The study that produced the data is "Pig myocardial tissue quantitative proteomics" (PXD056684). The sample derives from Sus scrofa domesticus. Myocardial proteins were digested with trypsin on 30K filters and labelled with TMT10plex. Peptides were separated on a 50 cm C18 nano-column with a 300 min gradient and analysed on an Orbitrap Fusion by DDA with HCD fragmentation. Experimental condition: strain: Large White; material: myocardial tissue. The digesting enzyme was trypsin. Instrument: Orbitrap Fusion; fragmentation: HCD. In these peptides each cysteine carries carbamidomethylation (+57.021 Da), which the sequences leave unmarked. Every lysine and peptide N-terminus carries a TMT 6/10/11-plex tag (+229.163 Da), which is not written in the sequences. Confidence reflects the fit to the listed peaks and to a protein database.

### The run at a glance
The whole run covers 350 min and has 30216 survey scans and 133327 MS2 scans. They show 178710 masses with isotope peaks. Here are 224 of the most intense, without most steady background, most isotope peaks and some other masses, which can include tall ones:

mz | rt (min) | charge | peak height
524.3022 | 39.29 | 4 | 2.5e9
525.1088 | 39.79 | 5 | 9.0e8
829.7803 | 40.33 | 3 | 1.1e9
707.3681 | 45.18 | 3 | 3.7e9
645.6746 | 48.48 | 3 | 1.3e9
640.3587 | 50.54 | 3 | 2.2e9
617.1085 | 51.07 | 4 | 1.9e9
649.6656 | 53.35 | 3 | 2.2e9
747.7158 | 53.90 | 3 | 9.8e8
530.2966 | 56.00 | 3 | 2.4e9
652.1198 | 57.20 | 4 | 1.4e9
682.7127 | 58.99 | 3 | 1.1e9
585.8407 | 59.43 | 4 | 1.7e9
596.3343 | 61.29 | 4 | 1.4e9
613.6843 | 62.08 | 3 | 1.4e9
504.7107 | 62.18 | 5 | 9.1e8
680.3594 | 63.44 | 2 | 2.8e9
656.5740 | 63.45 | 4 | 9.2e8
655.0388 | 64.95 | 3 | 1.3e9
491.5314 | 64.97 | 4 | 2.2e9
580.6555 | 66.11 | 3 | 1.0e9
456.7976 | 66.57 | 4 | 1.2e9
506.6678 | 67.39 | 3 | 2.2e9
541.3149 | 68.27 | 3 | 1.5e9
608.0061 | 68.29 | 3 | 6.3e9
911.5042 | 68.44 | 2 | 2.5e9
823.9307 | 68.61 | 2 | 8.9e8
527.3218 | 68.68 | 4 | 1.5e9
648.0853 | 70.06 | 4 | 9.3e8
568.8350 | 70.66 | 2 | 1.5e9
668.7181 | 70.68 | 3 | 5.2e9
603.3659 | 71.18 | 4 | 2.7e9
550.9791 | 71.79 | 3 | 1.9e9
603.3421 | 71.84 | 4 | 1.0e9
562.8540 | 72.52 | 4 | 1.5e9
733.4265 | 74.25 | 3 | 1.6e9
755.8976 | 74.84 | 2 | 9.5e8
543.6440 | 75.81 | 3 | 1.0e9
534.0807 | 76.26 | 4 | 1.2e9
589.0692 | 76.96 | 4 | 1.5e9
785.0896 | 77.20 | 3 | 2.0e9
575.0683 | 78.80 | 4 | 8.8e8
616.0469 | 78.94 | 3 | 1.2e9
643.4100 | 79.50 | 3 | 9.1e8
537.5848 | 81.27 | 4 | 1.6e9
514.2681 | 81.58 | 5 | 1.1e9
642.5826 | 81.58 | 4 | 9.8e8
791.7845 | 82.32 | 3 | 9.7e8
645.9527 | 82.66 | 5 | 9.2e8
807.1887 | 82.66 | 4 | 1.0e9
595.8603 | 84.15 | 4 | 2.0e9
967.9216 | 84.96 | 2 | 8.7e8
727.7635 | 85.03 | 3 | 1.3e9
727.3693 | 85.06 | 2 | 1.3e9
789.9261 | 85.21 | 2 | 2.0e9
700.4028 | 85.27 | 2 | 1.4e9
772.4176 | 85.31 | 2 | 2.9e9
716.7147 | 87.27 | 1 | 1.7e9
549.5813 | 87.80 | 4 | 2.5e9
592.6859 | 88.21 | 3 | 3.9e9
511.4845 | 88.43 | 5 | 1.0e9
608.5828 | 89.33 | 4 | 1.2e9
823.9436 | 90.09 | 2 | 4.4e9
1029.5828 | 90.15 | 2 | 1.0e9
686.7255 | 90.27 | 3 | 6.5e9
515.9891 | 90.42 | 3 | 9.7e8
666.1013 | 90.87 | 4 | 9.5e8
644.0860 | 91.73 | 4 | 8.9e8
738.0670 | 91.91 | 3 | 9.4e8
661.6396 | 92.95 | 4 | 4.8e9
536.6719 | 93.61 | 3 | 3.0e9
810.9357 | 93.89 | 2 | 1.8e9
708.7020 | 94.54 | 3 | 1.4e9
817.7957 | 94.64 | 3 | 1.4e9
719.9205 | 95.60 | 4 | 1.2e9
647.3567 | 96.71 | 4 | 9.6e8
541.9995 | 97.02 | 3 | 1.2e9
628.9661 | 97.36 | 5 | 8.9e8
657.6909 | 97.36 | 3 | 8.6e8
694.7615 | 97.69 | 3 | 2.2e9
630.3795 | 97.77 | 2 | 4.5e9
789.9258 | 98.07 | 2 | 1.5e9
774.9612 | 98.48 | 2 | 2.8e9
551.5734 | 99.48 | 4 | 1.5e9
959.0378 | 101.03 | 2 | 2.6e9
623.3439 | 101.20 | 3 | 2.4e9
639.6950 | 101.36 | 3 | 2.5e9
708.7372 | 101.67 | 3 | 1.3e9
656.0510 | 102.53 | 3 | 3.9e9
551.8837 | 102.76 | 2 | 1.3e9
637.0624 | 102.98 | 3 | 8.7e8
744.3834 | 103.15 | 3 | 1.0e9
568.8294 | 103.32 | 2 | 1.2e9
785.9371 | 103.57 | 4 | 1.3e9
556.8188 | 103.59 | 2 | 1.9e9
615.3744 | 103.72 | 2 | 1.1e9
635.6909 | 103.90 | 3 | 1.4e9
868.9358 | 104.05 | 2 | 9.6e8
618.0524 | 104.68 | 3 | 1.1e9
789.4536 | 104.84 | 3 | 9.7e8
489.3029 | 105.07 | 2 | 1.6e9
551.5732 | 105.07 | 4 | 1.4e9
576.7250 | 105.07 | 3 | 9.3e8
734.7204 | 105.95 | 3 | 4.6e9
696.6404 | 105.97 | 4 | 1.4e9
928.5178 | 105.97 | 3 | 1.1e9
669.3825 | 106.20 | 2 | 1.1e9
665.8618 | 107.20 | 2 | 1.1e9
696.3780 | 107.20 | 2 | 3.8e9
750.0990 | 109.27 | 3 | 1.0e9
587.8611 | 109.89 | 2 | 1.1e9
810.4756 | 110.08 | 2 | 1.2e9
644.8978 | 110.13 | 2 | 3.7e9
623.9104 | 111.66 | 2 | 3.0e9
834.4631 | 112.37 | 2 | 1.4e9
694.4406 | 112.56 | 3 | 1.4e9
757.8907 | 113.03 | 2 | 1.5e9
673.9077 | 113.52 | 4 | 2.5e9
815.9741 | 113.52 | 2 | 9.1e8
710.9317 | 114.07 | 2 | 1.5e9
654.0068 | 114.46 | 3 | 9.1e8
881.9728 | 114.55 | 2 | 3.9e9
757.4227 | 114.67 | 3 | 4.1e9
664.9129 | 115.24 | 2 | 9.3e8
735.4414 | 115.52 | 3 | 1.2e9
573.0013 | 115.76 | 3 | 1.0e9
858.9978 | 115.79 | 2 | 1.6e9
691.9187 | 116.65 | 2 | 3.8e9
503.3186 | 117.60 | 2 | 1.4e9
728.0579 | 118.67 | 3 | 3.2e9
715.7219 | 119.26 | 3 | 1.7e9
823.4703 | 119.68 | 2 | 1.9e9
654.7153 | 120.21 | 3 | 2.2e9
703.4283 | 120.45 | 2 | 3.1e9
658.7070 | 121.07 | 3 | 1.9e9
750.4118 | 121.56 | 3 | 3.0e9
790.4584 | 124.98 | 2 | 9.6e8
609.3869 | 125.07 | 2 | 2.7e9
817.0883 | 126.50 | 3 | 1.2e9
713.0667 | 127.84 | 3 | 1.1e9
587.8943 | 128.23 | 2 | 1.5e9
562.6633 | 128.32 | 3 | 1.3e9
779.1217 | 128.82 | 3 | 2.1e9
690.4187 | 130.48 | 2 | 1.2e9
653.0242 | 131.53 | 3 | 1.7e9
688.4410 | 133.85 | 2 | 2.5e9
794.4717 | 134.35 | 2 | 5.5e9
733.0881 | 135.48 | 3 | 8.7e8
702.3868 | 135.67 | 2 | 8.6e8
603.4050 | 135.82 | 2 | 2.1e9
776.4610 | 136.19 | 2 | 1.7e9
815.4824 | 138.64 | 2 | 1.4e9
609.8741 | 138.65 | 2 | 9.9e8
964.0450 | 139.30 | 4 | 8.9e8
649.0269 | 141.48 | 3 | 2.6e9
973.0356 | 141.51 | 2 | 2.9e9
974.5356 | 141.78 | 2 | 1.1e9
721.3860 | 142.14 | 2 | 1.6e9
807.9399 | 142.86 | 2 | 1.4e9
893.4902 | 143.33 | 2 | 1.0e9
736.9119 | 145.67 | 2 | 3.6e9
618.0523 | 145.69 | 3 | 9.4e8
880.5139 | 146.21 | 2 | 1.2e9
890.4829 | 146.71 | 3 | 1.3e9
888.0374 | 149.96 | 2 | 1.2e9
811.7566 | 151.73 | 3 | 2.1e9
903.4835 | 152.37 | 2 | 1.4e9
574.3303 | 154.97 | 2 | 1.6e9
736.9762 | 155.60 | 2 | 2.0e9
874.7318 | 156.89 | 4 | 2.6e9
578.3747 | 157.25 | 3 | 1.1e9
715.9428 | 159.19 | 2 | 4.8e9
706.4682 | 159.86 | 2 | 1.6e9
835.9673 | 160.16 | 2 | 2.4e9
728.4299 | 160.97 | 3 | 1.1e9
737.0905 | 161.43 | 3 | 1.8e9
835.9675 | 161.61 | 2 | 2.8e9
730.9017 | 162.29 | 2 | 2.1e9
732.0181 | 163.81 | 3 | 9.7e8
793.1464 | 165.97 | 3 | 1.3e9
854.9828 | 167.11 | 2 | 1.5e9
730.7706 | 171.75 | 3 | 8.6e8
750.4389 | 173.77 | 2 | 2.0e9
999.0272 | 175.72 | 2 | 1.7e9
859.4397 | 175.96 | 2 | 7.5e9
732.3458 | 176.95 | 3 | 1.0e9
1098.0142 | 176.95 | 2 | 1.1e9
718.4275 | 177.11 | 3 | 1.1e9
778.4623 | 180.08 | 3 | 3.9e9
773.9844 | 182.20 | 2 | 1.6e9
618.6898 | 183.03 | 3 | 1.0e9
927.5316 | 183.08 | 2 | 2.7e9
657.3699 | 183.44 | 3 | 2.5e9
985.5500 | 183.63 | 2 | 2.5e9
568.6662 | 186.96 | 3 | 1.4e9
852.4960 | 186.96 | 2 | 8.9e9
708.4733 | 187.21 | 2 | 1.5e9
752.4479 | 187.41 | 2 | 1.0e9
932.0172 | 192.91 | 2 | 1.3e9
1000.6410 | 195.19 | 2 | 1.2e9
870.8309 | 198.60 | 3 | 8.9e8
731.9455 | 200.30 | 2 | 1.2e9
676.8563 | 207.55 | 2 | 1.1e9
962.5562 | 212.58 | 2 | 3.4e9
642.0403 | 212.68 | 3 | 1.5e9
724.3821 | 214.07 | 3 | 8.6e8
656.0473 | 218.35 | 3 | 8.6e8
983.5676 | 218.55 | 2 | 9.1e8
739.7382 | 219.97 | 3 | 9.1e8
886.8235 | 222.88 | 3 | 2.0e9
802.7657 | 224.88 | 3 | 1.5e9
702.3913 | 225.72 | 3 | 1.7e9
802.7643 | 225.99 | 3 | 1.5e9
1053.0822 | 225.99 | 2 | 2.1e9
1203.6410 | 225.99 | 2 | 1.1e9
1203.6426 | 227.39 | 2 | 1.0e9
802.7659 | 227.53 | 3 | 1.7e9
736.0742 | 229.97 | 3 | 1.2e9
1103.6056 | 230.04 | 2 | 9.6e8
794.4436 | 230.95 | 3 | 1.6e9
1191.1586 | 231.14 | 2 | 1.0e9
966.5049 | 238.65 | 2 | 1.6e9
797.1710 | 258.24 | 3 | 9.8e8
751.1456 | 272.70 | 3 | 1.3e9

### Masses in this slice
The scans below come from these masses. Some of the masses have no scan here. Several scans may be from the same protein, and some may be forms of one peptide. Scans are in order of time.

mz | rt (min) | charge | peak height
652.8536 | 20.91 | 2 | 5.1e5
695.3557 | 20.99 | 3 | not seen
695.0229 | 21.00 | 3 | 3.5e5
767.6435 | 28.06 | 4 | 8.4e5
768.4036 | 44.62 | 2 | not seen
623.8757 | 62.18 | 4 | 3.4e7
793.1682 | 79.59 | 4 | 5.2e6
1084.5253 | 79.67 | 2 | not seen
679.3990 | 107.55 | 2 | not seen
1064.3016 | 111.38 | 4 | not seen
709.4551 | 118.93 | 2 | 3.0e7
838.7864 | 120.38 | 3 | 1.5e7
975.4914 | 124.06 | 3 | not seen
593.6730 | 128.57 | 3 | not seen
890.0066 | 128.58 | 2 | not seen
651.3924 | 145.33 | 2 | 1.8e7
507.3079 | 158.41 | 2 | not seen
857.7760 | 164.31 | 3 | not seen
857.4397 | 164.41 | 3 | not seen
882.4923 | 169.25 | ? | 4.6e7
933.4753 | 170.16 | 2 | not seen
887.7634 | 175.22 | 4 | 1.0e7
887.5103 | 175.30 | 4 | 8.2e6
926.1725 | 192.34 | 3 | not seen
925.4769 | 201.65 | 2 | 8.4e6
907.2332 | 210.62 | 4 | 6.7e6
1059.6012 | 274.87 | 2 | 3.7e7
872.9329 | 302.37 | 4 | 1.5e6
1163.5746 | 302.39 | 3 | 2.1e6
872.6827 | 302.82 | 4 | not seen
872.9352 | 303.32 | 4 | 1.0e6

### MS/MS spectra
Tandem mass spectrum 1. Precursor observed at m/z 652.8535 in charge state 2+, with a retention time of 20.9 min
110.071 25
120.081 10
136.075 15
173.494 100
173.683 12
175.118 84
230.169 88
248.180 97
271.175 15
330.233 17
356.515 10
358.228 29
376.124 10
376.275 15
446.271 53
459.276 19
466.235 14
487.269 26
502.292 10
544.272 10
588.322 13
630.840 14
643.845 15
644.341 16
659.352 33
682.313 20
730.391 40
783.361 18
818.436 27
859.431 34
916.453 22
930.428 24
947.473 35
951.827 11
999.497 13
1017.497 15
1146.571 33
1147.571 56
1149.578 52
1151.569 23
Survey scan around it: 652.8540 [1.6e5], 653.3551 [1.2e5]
ID: QETAAEGTLR (99%)
Matched peaks: 230.17 cleaved tag; 175.12 y1; 446.27 y4; 730.39 b5; 947.47 y9; 859.43 b6; 659.35 b4; 358.23 b1; 818.44 y8; 487.27 b2; 916.45 b7; 459.28 a2; 330.23 a1; 644.34 precursor-17^2+; 1017.50 b8; 643.85 precursor-18^2+; 271.18 y2-17; 999.50 b8-18; 588.32 b3

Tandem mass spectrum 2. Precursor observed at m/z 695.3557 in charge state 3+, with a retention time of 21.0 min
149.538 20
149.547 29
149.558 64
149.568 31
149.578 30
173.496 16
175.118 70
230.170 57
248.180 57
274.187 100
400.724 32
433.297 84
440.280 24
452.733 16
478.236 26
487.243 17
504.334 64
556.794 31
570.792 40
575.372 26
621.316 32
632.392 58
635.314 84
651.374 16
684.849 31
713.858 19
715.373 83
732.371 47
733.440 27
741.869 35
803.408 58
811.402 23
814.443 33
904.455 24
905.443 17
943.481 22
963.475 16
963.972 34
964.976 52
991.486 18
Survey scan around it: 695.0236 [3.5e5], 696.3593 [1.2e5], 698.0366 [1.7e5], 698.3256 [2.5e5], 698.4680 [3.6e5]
ID: ARPNCPSQEVGGPTEVR picked at isotope +1 (90%)
Matched peaks: 274.19 y2; 635.31 b9^2+; 715.37 y7; 175.12 y1; 230.17 cleaved tag; 570.79 b8^2+; 741.87 b12^2+; 814.44 y8; 684.85 b10^2+; 440.28 b2-17; 811.40 b5-17; 943.48 y9; 905.44 b15^2+; 651.37 b4-17

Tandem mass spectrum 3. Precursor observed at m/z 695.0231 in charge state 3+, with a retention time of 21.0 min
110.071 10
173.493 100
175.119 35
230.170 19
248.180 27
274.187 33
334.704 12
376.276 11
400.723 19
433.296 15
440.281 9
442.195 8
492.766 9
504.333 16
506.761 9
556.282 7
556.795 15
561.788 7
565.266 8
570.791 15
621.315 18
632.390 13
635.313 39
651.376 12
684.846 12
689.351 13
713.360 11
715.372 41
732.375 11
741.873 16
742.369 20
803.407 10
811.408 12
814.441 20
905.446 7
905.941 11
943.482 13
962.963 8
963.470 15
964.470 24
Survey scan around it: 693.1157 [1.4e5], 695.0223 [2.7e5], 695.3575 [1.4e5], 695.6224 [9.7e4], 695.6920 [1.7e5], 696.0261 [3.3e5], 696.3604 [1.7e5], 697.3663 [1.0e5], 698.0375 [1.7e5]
ID: ARPNCPSQEVGGPTEVR (99%)
Matched peaks: 715.37 y7; 635.31 b9^2+; 175.12 y1; 274.19 y2; 814.44 y8; 742.37 b12^2+ isotope; 230.17 cleaved tag; 741.87 b12^2+; 570.79 b8^2+; 689.35 precursor-17^3+; 943.48 y9; 651.38 b4-17; 684.85 b10^2+; 811.41 b5-17; 334.70 b4^2+; 713.36 b11^2+; 905.94 b15^2+ isotope; 506.76 b7^2+; 440.28 b2-17; 442.20 int. PSQE; 561.79 b8-18^2+; 905.45 b15^2+

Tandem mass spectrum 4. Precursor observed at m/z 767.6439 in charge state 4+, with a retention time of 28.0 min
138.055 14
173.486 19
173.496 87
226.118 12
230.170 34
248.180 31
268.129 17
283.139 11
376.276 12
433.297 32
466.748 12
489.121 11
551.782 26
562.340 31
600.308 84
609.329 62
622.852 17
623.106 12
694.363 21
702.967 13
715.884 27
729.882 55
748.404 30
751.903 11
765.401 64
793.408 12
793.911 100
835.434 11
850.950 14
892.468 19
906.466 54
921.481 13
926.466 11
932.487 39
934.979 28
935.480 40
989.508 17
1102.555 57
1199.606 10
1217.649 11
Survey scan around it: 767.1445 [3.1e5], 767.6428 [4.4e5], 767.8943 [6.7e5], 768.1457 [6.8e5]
ID: none found

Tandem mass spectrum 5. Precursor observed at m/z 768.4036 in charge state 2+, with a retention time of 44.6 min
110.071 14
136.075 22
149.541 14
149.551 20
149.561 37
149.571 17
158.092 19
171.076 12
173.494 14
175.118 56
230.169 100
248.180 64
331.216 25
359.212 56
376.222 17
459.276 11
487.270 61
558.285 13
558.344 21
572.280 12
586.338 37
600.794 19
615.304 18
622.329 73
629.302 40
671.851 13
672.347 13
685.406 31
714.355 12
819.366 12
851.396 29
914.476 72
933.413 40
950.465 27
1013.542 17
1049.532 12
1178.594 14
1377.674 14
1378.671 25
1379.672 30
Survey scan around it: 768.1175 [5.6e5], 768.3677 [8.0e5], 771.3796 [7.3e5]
ID: EQVVGGDVQGYR (99%)
Matched peaks: 230.17 cleaved tag; 622.33 y5; 914.48 b7; 487.27 b2; 359.21 b1; 175.12 y1; 586.34 b3; 685.41 b4; 851.40 y8; 950.47 y9; 331.22 a1; 136.08 immonium Y; 558.34 a3; 158.09 y1-17; 1013.54 b8; 1049.53 y10; 459.28 a2

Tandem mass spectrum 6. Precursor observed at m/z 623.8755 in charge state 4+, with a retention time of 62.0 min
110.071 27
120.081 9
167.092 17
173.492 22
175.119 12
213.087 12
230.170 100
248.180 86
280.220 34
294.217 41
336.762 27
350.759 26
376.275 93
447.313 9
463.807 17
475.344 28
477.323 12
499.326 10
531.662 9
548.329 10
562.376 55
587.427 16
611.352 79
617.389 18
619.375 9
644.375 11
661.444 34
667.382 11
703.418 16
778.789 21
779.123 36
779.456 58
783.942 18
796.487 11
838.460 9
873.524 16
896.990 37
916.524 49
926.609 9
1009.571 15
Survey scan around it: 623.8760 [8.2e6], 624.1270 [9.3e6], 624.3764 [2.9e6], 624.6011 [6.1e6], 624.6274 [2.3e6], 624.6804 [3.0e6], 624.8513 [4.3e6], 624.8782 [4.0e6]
ID: KLPEAPRPQGSPDVSVK (99%)
Matched peaks: 230.17 cleaved tag; 376.28 y1; 611.35 b13^3+; 562.38 y3; 916.52 b13^2+; 294.22 b1^2+; 896.99 y15^2+; 661.44 y4; 475.34 y2; 350.76 b2^2+; 617.39 b7-17^2+; 783.94 y13^2+; 463.81 b4^2+; 587.43 b1; 873.52 y6; 1009.57 b15^2+; 213.09 int. PD; 644.38 b14^3+; 499.33 b5^2+; 619.38 precursor-18^4+; 926.61 b4

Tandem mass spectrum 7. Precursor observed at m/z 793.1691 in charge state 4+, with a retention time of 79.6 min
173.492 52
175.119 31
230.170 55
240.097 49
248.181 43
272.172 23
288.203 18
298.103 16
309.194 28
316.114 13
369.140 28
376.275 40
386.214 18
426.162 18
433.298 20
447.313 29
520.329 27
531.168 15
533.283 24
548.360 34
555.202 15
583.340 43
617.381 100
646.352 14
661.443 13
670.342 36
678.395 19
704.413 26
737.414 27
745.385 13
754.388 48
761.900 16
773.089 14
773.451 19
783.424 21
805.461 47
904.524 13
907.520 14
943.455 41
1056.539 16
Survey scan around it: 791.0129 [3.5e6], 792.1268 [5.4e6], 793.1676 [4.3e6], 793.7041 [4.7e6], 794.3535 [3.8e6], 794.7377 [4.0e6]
ID: QGPAPGVASTPTQN[+0.9840]GLQQATGTAQSNTK (45%); QGPAPGVASTPTQNGLQQATGTAQSNTK picked at isotope +1 (5%); anything else (50%)
Deamidation and a 13C precursor both add about 1 Da.
Matched peaks (top candidate): 230.17 cleaved tag; 583.34 b4; 376.28 y1; 737.41 b6; 678.40 y4; 907.52 b8

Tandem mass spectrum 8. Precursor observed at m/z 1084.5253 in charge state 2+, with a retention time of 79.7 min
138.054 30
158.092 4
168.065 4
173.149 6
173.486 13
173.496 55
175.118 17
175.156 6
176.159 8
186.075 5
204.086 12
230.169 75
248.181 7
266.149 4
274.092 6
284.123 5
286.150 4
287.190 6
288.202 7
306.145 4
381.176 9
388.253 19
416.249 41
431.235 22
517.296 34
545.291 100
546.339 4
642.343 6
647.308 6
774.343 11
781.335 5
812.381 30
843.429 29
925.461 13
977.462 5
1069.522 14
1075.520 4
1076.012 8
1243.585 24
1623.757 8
ID: WEPPADSSPEPVSEGAQR (99%)
Matched peaks: 545.29 b2; 230.17 cleaved tag; 416.25 b1; 517.30 a2; 812.38 y16^2+; 843.43 y8; 1243.59 y12; 431.24 y4; 388.25 a1; 175.12 y1; 1069.52 y10; 925.46 b6; 381.18 int. PPAD; 1076.01 precursor-17^2+; 1623.76 y16; 642.34 b3; 647.31 y6; 284.12 int. PAD; 266.15 int. PPA; 1075.52 precursor-18^2+; 286.15 y2-17; 158.09 y1-17

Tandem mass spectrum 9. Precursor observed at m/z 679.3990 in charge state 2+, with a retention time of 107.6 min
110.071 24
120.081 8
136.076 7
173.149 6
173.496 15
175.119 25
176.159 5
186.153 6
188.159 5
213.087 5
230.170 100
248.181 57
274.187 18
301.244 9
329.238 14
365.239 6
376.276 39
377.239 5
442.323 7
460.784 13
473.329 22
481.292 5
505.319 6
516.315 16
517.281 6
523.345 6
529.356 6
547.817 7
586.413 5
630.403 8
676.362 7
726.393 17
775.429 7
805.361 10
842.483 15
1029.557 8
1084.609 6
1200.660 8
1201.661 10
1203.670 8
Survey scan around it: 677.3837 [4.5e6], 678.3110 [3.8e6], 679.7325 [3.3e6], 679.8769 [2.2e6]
ID: VLSTPDLEVR (99%)
Matched peaks: 230.17 cleaved tag; 175.12 y1; 274.19 y2; 516.32 y4; 842.48 b6; 329.24 b1; 301.24 a1; 630.40 b4; 1029.56 y9; 442.32 b2; 529.36 b3; 1084.61 b8

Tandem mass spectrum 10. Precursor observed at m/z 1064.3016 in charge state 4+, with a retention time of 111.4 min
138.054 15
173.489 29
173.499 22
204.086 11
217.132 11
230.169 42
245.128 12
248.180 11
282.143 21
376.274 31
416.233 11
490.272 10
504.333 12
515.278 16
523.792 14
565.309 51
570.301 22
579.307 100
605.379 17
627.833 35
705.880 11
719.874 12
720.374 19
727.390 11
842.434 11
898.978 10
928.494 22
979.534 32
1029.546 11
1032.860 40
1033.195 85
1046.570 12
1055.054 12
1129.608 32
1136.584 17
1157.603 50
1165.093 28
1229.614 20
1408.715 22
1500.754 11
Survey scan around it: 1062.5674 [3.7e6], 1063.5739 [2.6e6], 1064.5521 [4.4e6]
ID: GRETAPTSQPPSPFLEGPVQSLRPEQEEPGGYTQK picked at isotope +1 (90%)
Matched peaks: 579.31 b9^2+; 1033.20 y26^3+ isotope; 1157.60 b9; 230.17 cleaved tag; 1032.86 y26^3+; 627.83 b10^2+; 979.53 y7; 1129.61 a9; 376.27 y1; 1165.09 y19^2+; 570.30 b9-18^2+; 282.14 int. PPS; 1229.61 y20^2+; 720.37 b12^2+ isotope; 1136.58 y18^2+; 605.38 y3; 515.28 b8^2+; 504.33 y2; 719.87 b12^2+; 245.13 int. PF; 217.13 int. PF-28; 727.39 b5-17; 1029.55 b8; 490.27 y7^2+

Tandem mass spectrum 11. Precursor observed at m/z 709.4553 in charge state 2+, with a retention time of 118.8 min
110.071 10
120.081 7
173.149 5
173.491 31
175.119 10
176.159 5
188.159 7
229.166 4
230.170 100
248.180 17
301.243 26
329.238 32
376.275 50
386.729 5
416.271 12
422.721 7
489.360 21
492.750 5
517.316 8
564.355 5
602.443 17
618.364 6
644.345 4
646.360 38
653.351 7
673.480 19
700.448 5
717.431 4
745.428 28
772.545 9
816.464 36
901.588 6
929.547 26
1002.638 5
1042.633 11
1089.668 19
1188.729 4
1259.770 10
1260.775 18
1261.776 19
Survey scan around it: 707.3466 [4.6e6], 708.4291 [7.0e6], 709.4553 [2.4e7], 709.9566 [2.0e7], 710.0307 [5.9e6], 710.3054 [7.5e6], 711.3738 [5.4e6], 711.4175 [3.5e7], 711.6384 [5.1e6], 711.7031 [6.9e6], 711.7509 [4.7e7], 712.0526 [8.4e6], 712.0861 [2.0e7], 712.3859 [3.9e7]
ID: VSTEVALLK (99%)
Matched peaks: 230.17 cleaved tag; 376.28 y1; 646.36 b4; 816.46 b6; 329.24 b1; 745.43 b5; 301.24 a1; 929.55 b7; 489.36 y2; 1089.67 y8; 673.48 y4; 602.44 y3; 416.27 b2; 1042.63 b8; 772.55 y5; 517.32 b3; 901.59 y6; 618.36 a4; 1002.64 y7; 700.45 precursor-18^2+; 717.43 a5

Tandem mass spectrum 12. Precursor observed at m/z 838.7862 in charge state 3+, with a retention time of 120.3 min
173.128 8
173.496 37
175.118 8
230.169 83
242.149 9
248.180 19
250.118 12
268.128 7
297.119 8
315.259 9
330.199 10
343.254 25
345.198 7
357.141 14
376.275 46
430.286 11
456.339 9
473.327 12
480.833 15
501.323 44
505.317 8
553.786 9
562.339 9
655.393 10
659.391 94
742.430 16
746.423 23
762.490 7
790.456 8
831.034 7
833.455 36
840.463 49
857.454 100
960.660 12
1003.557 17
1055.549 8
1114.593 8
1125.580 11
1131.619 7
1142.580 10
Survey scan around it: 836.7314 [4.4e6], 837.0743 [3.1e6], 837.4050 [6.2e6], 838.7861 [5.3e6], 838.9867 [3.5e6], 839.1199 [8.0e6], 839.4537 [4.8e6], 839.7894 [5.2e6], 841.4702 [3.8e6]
ID: LSAPGSDPTSLQQGLSSPGEK (99%)
Matched peaks: 857.45 b7; 659.39 y4; 230.17 cleaved tag; 376.28 y1; 501.32 b3; 833.46 y6; 343.25 b1; 746.42 y5; 1003.56 y8; 742.43 b6; 357.14 int. PGSD; 473.33 a3; 430.29 b2; 1142.58 b10; 330.20 y4^2+; 655.39 b5; 562.34 y3; 242.15 int. LQ; 315.26 a1; 1055.55 b9; 505.32 y2; 1114.59 y9-17; 1131.62 y9

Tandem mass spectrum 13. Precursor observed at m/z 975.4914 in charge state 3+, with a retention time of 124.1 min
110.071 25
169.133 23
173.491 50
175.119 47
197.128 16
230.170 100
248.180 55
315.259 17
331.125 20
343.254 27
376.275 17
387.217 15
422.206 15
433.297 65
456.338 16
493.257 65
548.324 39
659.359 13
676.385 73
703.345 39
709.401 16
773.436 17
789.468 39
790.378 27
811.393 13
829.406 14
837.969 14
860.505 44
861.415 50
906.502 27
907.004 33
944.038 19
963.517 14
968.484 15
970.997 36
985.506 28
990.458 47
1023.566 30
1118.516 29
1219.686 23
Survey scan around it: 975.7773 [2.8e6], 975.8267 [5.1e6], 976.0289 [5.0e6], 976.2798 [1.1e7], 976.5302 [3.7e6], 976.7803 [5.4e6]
ID: AEGTDSAEQSQDIGSPVYALQDGK (99%)
Matched peaks: 230.17 cleaved tag; 676.39 y4; 433.30 y2; 861.42 b7; 990.46 b8; 860.51 y6; 789.47 y5; 703.35 b5; 548.32 y3; 1023.57 y7; 1118.52 b9; 790.38 b6; 169.13 int. PV-28; 1219.69 y9; 331.13 int. SQD; 376.28 y1; 197.13 int. PV; 659.36 y4-17

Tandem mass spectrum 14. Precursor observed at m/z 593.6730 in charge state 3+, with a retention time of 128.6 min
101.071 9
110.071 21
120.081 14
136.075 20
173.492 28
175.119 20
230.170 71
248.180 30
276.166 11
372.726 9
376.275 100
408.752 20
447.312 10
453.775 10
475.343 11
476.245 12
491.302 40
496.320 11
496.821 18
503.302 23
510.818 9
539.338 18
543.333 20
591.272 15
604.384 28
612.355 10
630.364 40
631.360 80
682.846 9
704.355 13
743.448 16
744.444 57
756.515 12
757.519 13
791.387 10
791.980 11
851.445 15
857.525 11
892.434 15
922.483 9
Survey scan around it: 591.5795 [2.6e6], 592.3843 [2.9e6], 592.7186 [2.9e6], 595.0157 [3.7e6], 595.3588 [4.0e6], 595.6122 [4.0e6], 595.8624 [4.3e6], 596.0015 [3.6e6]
ID: SSVQLLASCIDK (99%)
Matched peaks: 376.28 y1; 631.36 b4; 230.17 cleaved tag; 744.44 b5; 491.30 y2; 604.38 y3; 503.30 b3; 851.45 y5; 857.53 b6; 922.48 y6; 101.07 immonium Q

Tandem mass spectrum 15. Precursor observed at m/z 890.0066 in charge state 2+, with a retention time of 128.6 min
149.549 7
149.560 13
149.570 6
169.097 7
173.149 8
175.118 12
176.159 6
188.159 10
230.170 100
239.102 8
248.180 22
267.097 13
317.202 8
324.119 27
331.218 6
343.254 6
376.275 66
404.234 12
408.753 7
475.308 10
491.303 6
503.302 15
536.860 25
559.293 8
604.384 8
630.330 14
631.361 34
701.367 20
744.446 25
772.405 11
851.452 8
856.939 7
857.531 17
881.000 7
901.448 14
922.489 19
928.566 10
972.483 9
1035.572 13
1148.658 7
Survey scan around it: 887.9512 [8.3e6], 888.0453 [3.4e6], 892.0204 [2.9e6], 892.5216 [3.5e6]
Same neutral mass as scan 14, in a different charge state and at about the same time. Shared peaks include scan 14's b4, b5, b6, y1, y2, y3, y5 and y6.
ID: SSVQLLASCIDK (99%)
Matched peaks: 230.17 cleaved tag; 376.28 y1; 631.36 b4; 744.45 b5; 922.49 y6; 857.53 b6; 503.30 b3; 1035.57 y7; 404.23 b2; 475.31 a3; 928.57 b7; 317.20 b1; 604.38 y3; 851.45 y5; 1148.66 y8; 881.00 precursor-18^2+; 491.30 y2

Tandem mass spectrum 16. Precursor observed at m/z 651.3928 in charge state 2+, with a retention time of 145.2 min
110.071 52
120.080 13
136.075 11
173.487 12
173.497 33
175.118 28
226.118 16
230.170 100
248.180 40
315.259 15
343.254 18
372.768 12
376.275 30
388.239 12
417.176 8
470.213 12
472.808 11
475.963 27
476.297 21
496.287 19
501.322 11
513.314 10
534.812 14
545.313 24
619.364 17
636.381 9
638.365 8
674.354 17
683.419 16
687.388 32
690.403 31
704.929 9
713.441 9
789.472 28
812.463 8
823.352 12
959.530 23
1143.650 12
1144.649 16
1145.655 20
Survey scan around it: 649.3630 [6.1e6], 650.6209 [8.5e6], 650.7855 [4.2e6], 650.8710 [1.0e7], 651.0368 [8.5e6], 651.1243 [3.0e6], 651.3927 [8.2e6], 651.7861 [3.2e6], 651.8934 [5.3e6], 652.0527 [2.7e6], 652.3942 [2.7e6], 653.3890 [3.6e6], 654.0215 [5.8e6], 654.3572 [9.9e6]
ID: LFEAVPQLR (99%)
Matched peaks: 230.17 cleaved tag; 690.40 b4; 789.47 b5; 175.12 y1; 959.53 y8; 496.29 y4-17; 343.25 b1; 619.36 b3; 683.42 y6; 315.26 a1; 120.08 immonium F; 513.31 y4; 812.46 y7

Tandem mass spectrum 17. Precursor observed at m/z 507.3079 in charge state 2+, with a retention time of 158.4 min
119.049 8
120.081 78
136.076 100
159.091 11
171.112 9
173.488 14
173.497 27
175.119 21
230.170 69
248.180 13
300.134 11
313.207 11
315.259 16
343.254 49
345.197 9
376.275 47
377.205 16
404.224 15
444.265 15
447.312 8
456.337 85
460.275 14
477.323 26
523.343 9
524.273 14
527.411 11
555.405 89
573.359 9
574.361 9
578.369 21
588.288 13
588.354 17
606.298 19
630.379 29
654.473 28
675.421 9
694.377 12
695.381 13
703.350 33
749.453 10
ID: none found

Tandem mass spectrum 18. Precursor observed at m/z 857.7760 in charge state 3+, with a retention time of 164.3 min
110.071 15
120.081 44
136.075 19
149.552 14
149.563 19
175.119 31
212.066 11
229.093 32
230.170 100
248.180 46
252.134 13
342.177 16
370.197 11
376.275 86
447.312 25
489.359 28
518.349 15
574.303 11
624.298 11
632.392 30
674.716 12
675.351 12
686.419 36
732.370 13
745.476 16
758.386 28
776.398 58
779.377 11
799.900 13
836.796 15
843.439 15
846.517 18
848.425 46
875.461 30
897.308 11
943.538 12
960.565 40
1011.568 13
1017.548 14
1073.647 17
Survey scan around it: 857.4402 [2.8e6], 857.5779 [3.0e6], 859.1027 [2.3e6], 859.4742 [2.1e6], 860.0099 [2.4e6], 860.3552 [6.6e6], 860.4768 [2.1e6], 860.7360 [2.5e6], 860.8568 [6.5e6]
ID: SEGATTVPPGPGASDLQAAMQSLR picked at isotope +1 (85%); anything else (15%)
Matched peaks: 230.17 cleaved tag; 776.40 b6; 848.43 y17^2+; 175.12 y1; 875.46 b7; 758.39 b6-18; 1017.55 y9; 799.90 y16^2+; 252.13 int. PPG; 675.35 b5; 574.30 b4

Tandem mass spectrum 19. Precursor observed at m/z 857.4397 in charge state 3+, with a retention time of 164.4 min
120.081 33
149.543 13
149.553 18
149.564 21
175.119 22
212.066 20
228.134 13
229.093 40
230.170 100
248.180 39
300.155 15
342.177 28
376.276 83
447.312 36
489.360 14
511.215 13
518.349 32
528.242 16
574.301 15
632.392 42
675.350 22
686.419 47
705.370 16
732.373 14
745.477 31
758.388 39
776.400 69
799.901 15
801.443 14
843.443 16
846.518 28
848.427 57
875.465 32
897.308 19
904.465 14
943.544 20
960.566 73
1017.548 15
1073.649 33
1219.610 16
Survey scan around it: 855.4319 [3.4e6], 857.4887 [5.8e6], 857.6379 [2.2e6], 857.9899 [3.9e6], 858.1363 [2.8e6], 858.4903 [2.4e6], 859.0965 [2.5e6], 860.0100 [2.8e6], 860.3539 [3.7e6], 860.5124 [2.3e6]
ID: SEGATTVPPGPGASDLQAAMQSLR (85%); SEGATTVPPGPGASDLAQAMQSLR (5%)
The peaks leave doubt about the order of one residue pair.
Matched peaks (top candidate): 230.17 cleaved tag; 776.40 b6; 848.43 y17^2+; 758.39 b6-18; 875.47 b7; 175.12 y1; 675.35 b5; 705.37 y6; 1219.61 y11; 1017.55 y9; 799.90 y16^2+; 574.30 b4; 904.47 y8

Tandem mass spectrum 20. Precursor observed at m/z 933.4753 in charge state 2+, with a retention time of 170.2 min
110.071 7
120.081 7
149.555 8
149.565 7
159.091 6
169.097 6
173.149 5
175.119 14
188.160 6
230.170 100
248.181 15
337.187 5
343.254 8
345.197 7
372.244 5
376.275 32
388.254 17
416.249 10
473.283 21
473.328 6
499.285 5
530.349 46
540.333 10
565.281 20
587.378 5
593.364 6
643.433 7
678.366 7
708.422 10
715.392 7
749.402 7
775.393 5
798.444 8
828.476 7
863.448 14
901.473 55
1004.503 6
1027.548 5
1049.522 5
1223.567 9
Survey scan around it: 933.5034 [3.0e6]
ID: WM[+15.9949]FETQPLDQLGR (90%)
Matched peaks: 230.17 cleaved tag; 901.47 precursor-64^2+; 473.28 y4; 388.25 a1; 175.12 y1; 416.25 b1; 798.44 y7; 120.08 immonium F; 1004.50 b6-64; 159.09 immonium W; 1027.55 y9; 499.29 b2-64; 775.39 b4-64

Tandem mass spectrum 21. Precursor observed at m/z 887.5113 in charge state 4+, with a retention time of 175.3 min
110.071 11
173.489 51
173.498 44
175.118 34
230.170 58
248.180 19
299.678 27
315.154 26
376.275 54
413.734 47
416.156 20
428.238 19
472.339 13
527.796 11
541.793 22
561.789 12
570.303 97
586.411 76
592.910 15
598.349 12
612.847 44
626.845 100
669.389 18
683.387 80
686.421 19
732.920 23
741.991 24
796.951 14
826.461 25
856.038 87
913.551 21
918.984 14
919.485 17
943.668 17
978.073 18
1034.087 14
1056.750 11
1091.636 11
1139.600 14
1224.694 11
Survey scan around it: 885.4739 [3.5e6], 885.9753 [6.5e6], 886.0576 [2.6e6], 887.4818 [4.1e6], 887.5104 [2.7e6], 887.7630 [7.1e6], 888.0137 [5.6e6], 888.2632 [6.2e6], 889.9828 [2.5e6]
ID: RPDIDQQGLLVQEDPMGQLQLKPLK (99%)
Matched peaks: 626.85 b9^2+; 570.30 b8^2+; 856.04 y11^2+; 683.39 b10^2+; 586.41 y3; 230.17 cleaved tag; 376.28 y1; 413.73 b5^2+; 299.68 b3^2+; 826.46 b5; 741.99 y9^2+; 732.92 b11^2+; 541.79 b7^2+; 913.55 y12^2+; 978.07 y13^2+; 919.49 b14^2+ isotope; 943.67 y4; 592.91 y6^2+; 796.95 b12^2+; 918.98 b14^2+; 1139.60 b8; 472.34 y4^2+; 598.35 b3; 561.79 b8-17^2+; 1091.64 y15^2+; 1056.75 y5

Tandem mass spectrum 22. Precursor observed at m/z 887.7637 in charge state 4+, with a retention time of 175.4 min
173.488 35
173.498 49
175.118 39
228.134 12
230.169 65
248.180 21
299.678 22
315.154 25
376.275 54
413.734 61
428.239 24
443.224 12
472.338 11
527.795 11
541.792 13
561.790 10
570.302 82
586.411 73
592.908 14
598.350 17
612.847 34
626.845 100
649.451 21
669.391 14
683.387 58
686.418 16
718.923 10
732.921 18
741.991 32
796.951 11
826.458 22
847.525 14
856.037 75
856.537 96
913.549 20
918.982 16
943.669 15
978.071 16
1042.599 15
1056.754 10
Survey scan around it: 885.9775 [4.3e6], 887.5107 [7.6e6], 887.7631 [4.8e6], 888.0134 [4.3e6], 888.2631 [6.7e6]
ID: RPDIDQQGLLVQEDPMGQLQLKPLK picked at isotope +1 (99%)
Matched peaks: 626.85 b9^2+; 856.54 y11^2+ isotope; 570.30 b8^2+; 856.04 y11^2+; 586.41 y3; 230.17 cleaved tag; 413.73 b5^2+; 683.39 b10^2+; 376.28 y1; 741.99 y9^2+; 826.46 b5; 299.68 b3^2+; 649.45 y7^2+; 913.55 y12^2+; 732.92 b11^2+; 598.35 b3; 918.98 b14^2+; 978.07 y13^2+; 943.67 y4; 592.91 y6^2+; 847.53 y11-17^2+; 541.79 b7^2+; 228.13 int. VQ; 796.95 b12^2+; 472.34 y4^2+; 1056.75 y5; 561.79 b8-17^2+

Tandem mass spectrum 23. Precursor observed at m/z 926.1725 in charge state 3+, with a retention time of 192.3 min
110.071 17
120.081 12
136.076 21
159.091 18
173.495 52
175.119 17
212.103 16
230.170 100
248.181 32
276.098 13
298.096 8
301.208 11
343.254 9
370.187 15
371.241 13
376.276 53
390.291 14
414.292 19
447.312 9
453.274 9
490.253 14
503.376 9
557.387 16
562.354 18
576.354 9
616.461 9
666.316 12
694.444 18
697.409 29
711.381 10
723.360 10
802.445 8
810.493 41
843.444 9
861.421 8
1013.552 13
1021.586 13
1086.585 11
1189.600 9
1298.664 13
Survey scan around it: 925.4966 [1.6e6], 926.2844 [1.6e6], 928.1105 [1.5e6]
ID: ALPGELPGGWVTIQDGIYTAHPVR (90%)
Matched peaks: 230.17 cleaved tag; 810.49 b6; 697.41 b5; 136.08 immonium Y; 414.29 b2; 159.09 immonium W; 110.07 immonium H; 175.12 y1; 212.10 int. PGG; 1021.59 b9; 371.24 y3; 1013.55 y9; 301.21 b1; 843.44 y7

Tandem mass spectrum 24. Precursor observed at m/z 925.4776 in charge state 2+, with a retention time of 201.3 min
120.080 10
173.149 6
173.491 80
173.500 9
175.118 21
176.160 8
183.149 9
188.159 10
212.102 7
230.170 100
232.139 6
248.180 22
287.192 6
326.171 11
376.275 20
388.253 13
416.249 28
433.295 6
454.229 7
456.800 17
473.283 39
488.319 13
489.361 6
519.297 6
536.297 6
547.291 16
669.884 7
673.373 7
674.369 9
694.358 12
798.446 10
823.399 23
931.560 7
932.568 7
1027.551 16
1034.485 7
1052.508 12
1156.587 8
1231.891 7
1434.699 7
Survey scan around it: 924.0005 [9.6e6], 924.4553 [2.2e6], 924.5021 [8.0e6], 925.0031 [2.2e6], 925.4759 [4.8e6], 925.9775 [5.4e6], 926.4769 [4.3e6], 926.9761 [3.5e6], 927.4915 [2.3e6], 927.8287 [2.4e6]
Relative to scan 20, the neutral mass is about 16.00 Da lighter. Shared peaks include that scan's b1, y1, y4, y7 and y9.
ID: WMFETQPLDQLGR (99%)
Matched peaks: 230.17 cleaved tag; 473.28 y4; 416.25 b1; 823.40 b4; 175.12 y1; 547.29 b2; 1027.55 y9; 388.25 a1; 694.36 b3; 1052.51 b6; 326.17 int. PLD; 120.08 immonium F; 798.45 y7; 1156.59 y10; 1034.49 b6-18; 1434.70 y12; 454.23 int. QPLD; 519.30 a2; 232.14 y2

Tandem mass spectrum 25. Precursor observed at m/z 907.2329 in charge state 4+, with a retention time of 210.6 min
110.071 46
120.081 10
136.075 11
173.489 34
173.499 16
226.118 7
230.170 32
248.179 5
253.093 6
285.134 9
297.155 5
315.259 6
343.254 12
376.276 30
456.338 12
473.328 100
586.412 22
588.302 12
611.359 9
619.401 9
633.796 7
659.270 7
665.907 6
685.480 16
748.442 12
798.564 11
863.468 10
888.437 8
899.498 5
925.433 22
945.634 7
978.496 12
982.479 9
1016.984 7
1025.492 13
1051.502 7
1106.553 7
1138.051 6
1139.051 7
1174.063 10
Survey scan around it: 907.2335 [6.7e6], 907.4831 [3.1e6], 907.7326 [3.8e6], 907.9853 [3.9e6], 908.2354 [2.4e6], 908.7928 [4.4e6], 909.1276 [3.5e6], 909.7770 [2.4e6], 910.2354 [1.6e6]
ID: IIYEDDQCLAFHDISPQAPTHFLVIPK (99%)
Matched peaks: 473.33 y2; 110.07 immonium H; 230.17 cleaved tag; 376.28 y1; 586.41 y3; 925.43 b13^2+; 685.48 y4; 1025.49 b15^2+; 748.44 b4; 343.25 b1; 978.50 b6; 456.34 b2; 798.56 y5; 136.08 immonium Y; 863.47 b5; 120.08 immonium F; 619.40 b3; 285.13 int. FH; 1016.98 b15-17^2+; 226.12 int. PQ; 1106.55 b7; 945.63 y6; 253.09 int. HD; 315.26 a1; 1138.05 b17^2+; 297.16 int. PQA

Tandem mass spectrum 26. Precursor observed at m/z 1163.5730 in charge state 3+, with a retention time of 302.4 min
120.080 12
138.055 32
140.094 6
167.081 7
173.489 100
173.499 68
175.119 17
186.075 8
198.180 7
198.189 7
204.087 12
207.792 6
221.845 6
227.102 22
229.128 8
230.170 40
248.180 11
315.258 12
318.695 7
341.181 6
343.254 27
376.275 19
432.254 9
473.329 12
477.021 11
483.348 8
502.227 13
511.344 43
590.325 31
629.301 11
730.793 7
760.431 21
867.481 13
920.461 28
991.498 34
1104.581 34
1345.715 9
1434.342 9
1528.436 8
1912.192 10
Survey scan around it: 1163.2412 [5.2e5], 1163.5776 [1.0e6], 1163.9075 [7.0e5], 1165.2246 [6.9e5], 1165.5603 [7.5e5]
ID: LPAPGSN[+0.9840]GNLEDMDPEFQQLLACGLGTSVAR picked at isotope +1 (90%)
Matched peaks: 511.34 b3; 230.17 cleaved tag; 1104.58 y11; 991.50 y10; 590.33 y6; 920.46 y9; 343.25 b1; 227.10 int. PE; 760.43 y8; 175.12 y1; 867.48 b7; 502.23 int. PEFQ; 120.08 immonium F; 315.26 a1; 1345.72 y13; 432.25 y4; 483.35 a3; 229.13 y2-17

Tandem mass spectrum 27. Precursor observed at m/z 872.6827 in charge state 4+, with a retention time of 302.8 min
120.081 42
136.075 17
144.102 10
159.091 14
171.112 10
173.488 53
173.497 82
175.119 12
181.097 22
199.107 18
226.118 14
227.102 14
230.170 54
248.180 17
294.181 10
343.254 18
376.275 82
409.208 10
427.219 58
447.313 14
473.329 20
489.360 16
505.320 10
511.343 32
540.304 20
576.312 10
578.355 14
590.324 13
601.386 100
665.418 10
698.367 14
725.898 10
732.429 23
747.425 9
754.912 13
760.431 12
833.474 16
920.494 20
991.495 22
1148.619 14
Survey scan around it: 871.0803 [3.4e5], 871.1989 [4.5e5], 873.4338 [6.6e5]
ID: LPAPGSN[+0.9840]GNLEDMDPEFQQLLACGLGTSVAR (50%); LPAPGSNGN[+0.9840]LEDMDPEFQQLLACGLGTSVAR (10%); anything else (40%)
Matched peaks (top candidate): 230.17 cleaved tag; 120.08 immonium F; 511.34 b3; 991.50 y10; 343.25 b1; 590.32 y6; 760.43 y8; 175.12 y1; 665.42 b5

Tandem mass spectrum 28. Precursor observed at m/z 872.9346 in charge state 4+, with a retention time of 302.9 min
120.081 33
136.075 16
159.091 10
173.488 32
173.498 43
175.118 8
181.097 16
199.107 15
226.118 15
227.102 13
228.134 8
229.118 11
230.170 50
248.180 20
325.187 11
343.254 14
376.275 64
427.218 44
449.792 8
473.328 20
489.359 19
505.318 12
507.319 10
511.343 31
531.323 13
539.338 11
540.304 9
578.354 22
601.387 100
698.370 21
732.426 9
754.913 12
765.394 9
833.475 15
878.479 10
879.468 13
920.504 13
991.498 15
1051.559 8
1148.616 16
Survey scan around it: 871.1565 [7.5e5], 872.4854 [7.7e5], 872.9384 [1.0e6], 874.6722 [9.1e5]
ID: LPAPGSNGNLEDMDPEFQQLLACGLGTSVAR picked at isotope +2 (30%); LPAPGSN[+0.9840]GNLEDMDPEFQQLLACGLGTSVAR picked at isotope +1 (25%); anything else (45%)
Deamidation and a 13C precursor both add about 1 Da.
Matched peaks (top candidate): 230.17 cleaved tag; 120.08 immonium F; 511.34 b3; 991.50 y10; 343.25 b1; 175.12 y1

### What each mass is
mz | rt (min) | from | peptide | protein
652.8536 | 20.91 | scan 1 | QETAAEGTLR | XIRP1
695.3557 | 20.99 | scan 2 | ARPNCPSQEVGGPTEVR picked at isotope +1 | XIRP1
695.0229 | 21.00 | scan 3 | ARPNCPSQEVGGPTEVR | XIRP1
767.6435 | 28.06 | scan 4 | unknown | -
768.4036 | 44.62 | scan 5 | EQVVGGDVQGYR | XIRP1
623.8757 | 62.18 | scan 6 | KLPEAPRPQGSPDVSVK | XIRP1
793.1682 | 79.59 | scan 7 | QGPAPGVASTPTQN[+0.9840]GLQQATGTAQSNTK (only a guess) | XIRP1, if the peptide is right
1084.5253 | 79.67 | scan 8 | WEPPADSSPEPVSEGAQR | XIRP1
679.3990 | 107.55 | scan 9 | VLSTPDLEVR | COPB1
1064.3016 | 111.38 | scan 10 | GRETAPTSQPPSPFLEGPVQSLRPEQEEPGGYTQK picked at isotope +1 | XIRP1
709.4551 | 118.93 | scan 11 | VSTEVALLK | XIRP1
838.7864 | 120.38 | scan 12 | LSAPGSDPTSLQQGLSSPGEK | XIRP1
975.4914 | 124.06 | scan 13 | AEGTDSAEQSQDIGSPVYALQDGK | XIRP1
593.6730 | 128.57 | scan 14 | SSVQLLASCIDK | XIRP1
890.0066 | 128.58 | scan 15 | SSVQLLASCIDK | XIRP1
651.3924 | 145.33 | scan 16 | LFEAVPQLR | XIRP1
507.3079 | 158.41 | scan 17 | unknown | -
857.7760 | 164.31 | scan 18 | SEGATTVPPGPGASDLQAAMQSLR picked at isotope +1 | XIRP1
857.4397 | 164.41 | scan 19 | SEGATTVPPGPGASDLQAAMQSLR | XIRP1
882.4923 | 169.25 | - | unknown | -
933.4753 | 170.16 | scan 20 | WM[+15.9949]FETQPLDQLGR | XIRP1
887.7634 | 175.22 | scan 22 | RPDIDQQGLLVQEDPMGQLQLKPLK picked at isotope +1 | XIRP1
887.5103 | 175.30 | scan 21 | RPDIDQQGLLVQEDPMGQLQLKPLK | XIRP1
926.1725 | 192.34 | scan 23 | ALPGELPGGWVTIQDGIYTAHPVR | XIRP1
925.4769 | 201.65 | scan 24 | WMFETQPLDQLGR | XIRP1
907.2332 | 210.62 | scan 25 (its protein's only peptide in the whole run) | IIYEDDQCLAFHDISPQAPTHFLVIPK | HIT domain-containing protein (A0A4X1ULA3) (rests on one peptide)
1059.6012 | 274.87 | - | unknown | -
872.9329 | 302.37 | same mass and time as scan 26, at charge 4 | LPAPGSN[+0.9840]GNLEDMDPEFQQLLACGLGTSVAR picked at isotope +1 | XIRP1
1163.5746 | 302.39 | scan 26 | LPAPGSN[+0.9840]GNLEDMDPEFQQLLACGLGTSVAR picked at isotope +1 | XIRP1
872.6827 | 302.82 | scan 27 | LPAPGSN[+0.9840]GNLEDMDPEFQQLLACGLGTSVAR (only a guess) | XIRP1, if the peptide is right
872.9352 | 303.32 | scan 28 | LPAPGSNGNLEDMDPEFQQLLACGLGTSVAR picked at isotope +2 (only a guess) | XIRP1, if the peptide is right

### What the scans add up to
- Scans 1, 2, 3, 5, 6, 8, 10, 11, 12, 13, 14, 15, 16, 18, 19, 20, 21, 22, 23, 24 and 26: 16 peptides of Xin actin binding repeat containing 1 (XIRP1, A0A8D0VTN9). These scans cover residues 493-516, 528-552, 793-802, 863-918, 950-961, 972-989, 1052-1075, 1143-1166, 1185-1219, 1447-1467, 1516-1524, 1550-1558, 1612-1628 and 1699-1715 of its 1861 residues. Scans 7, 27 and 28 may belong here too.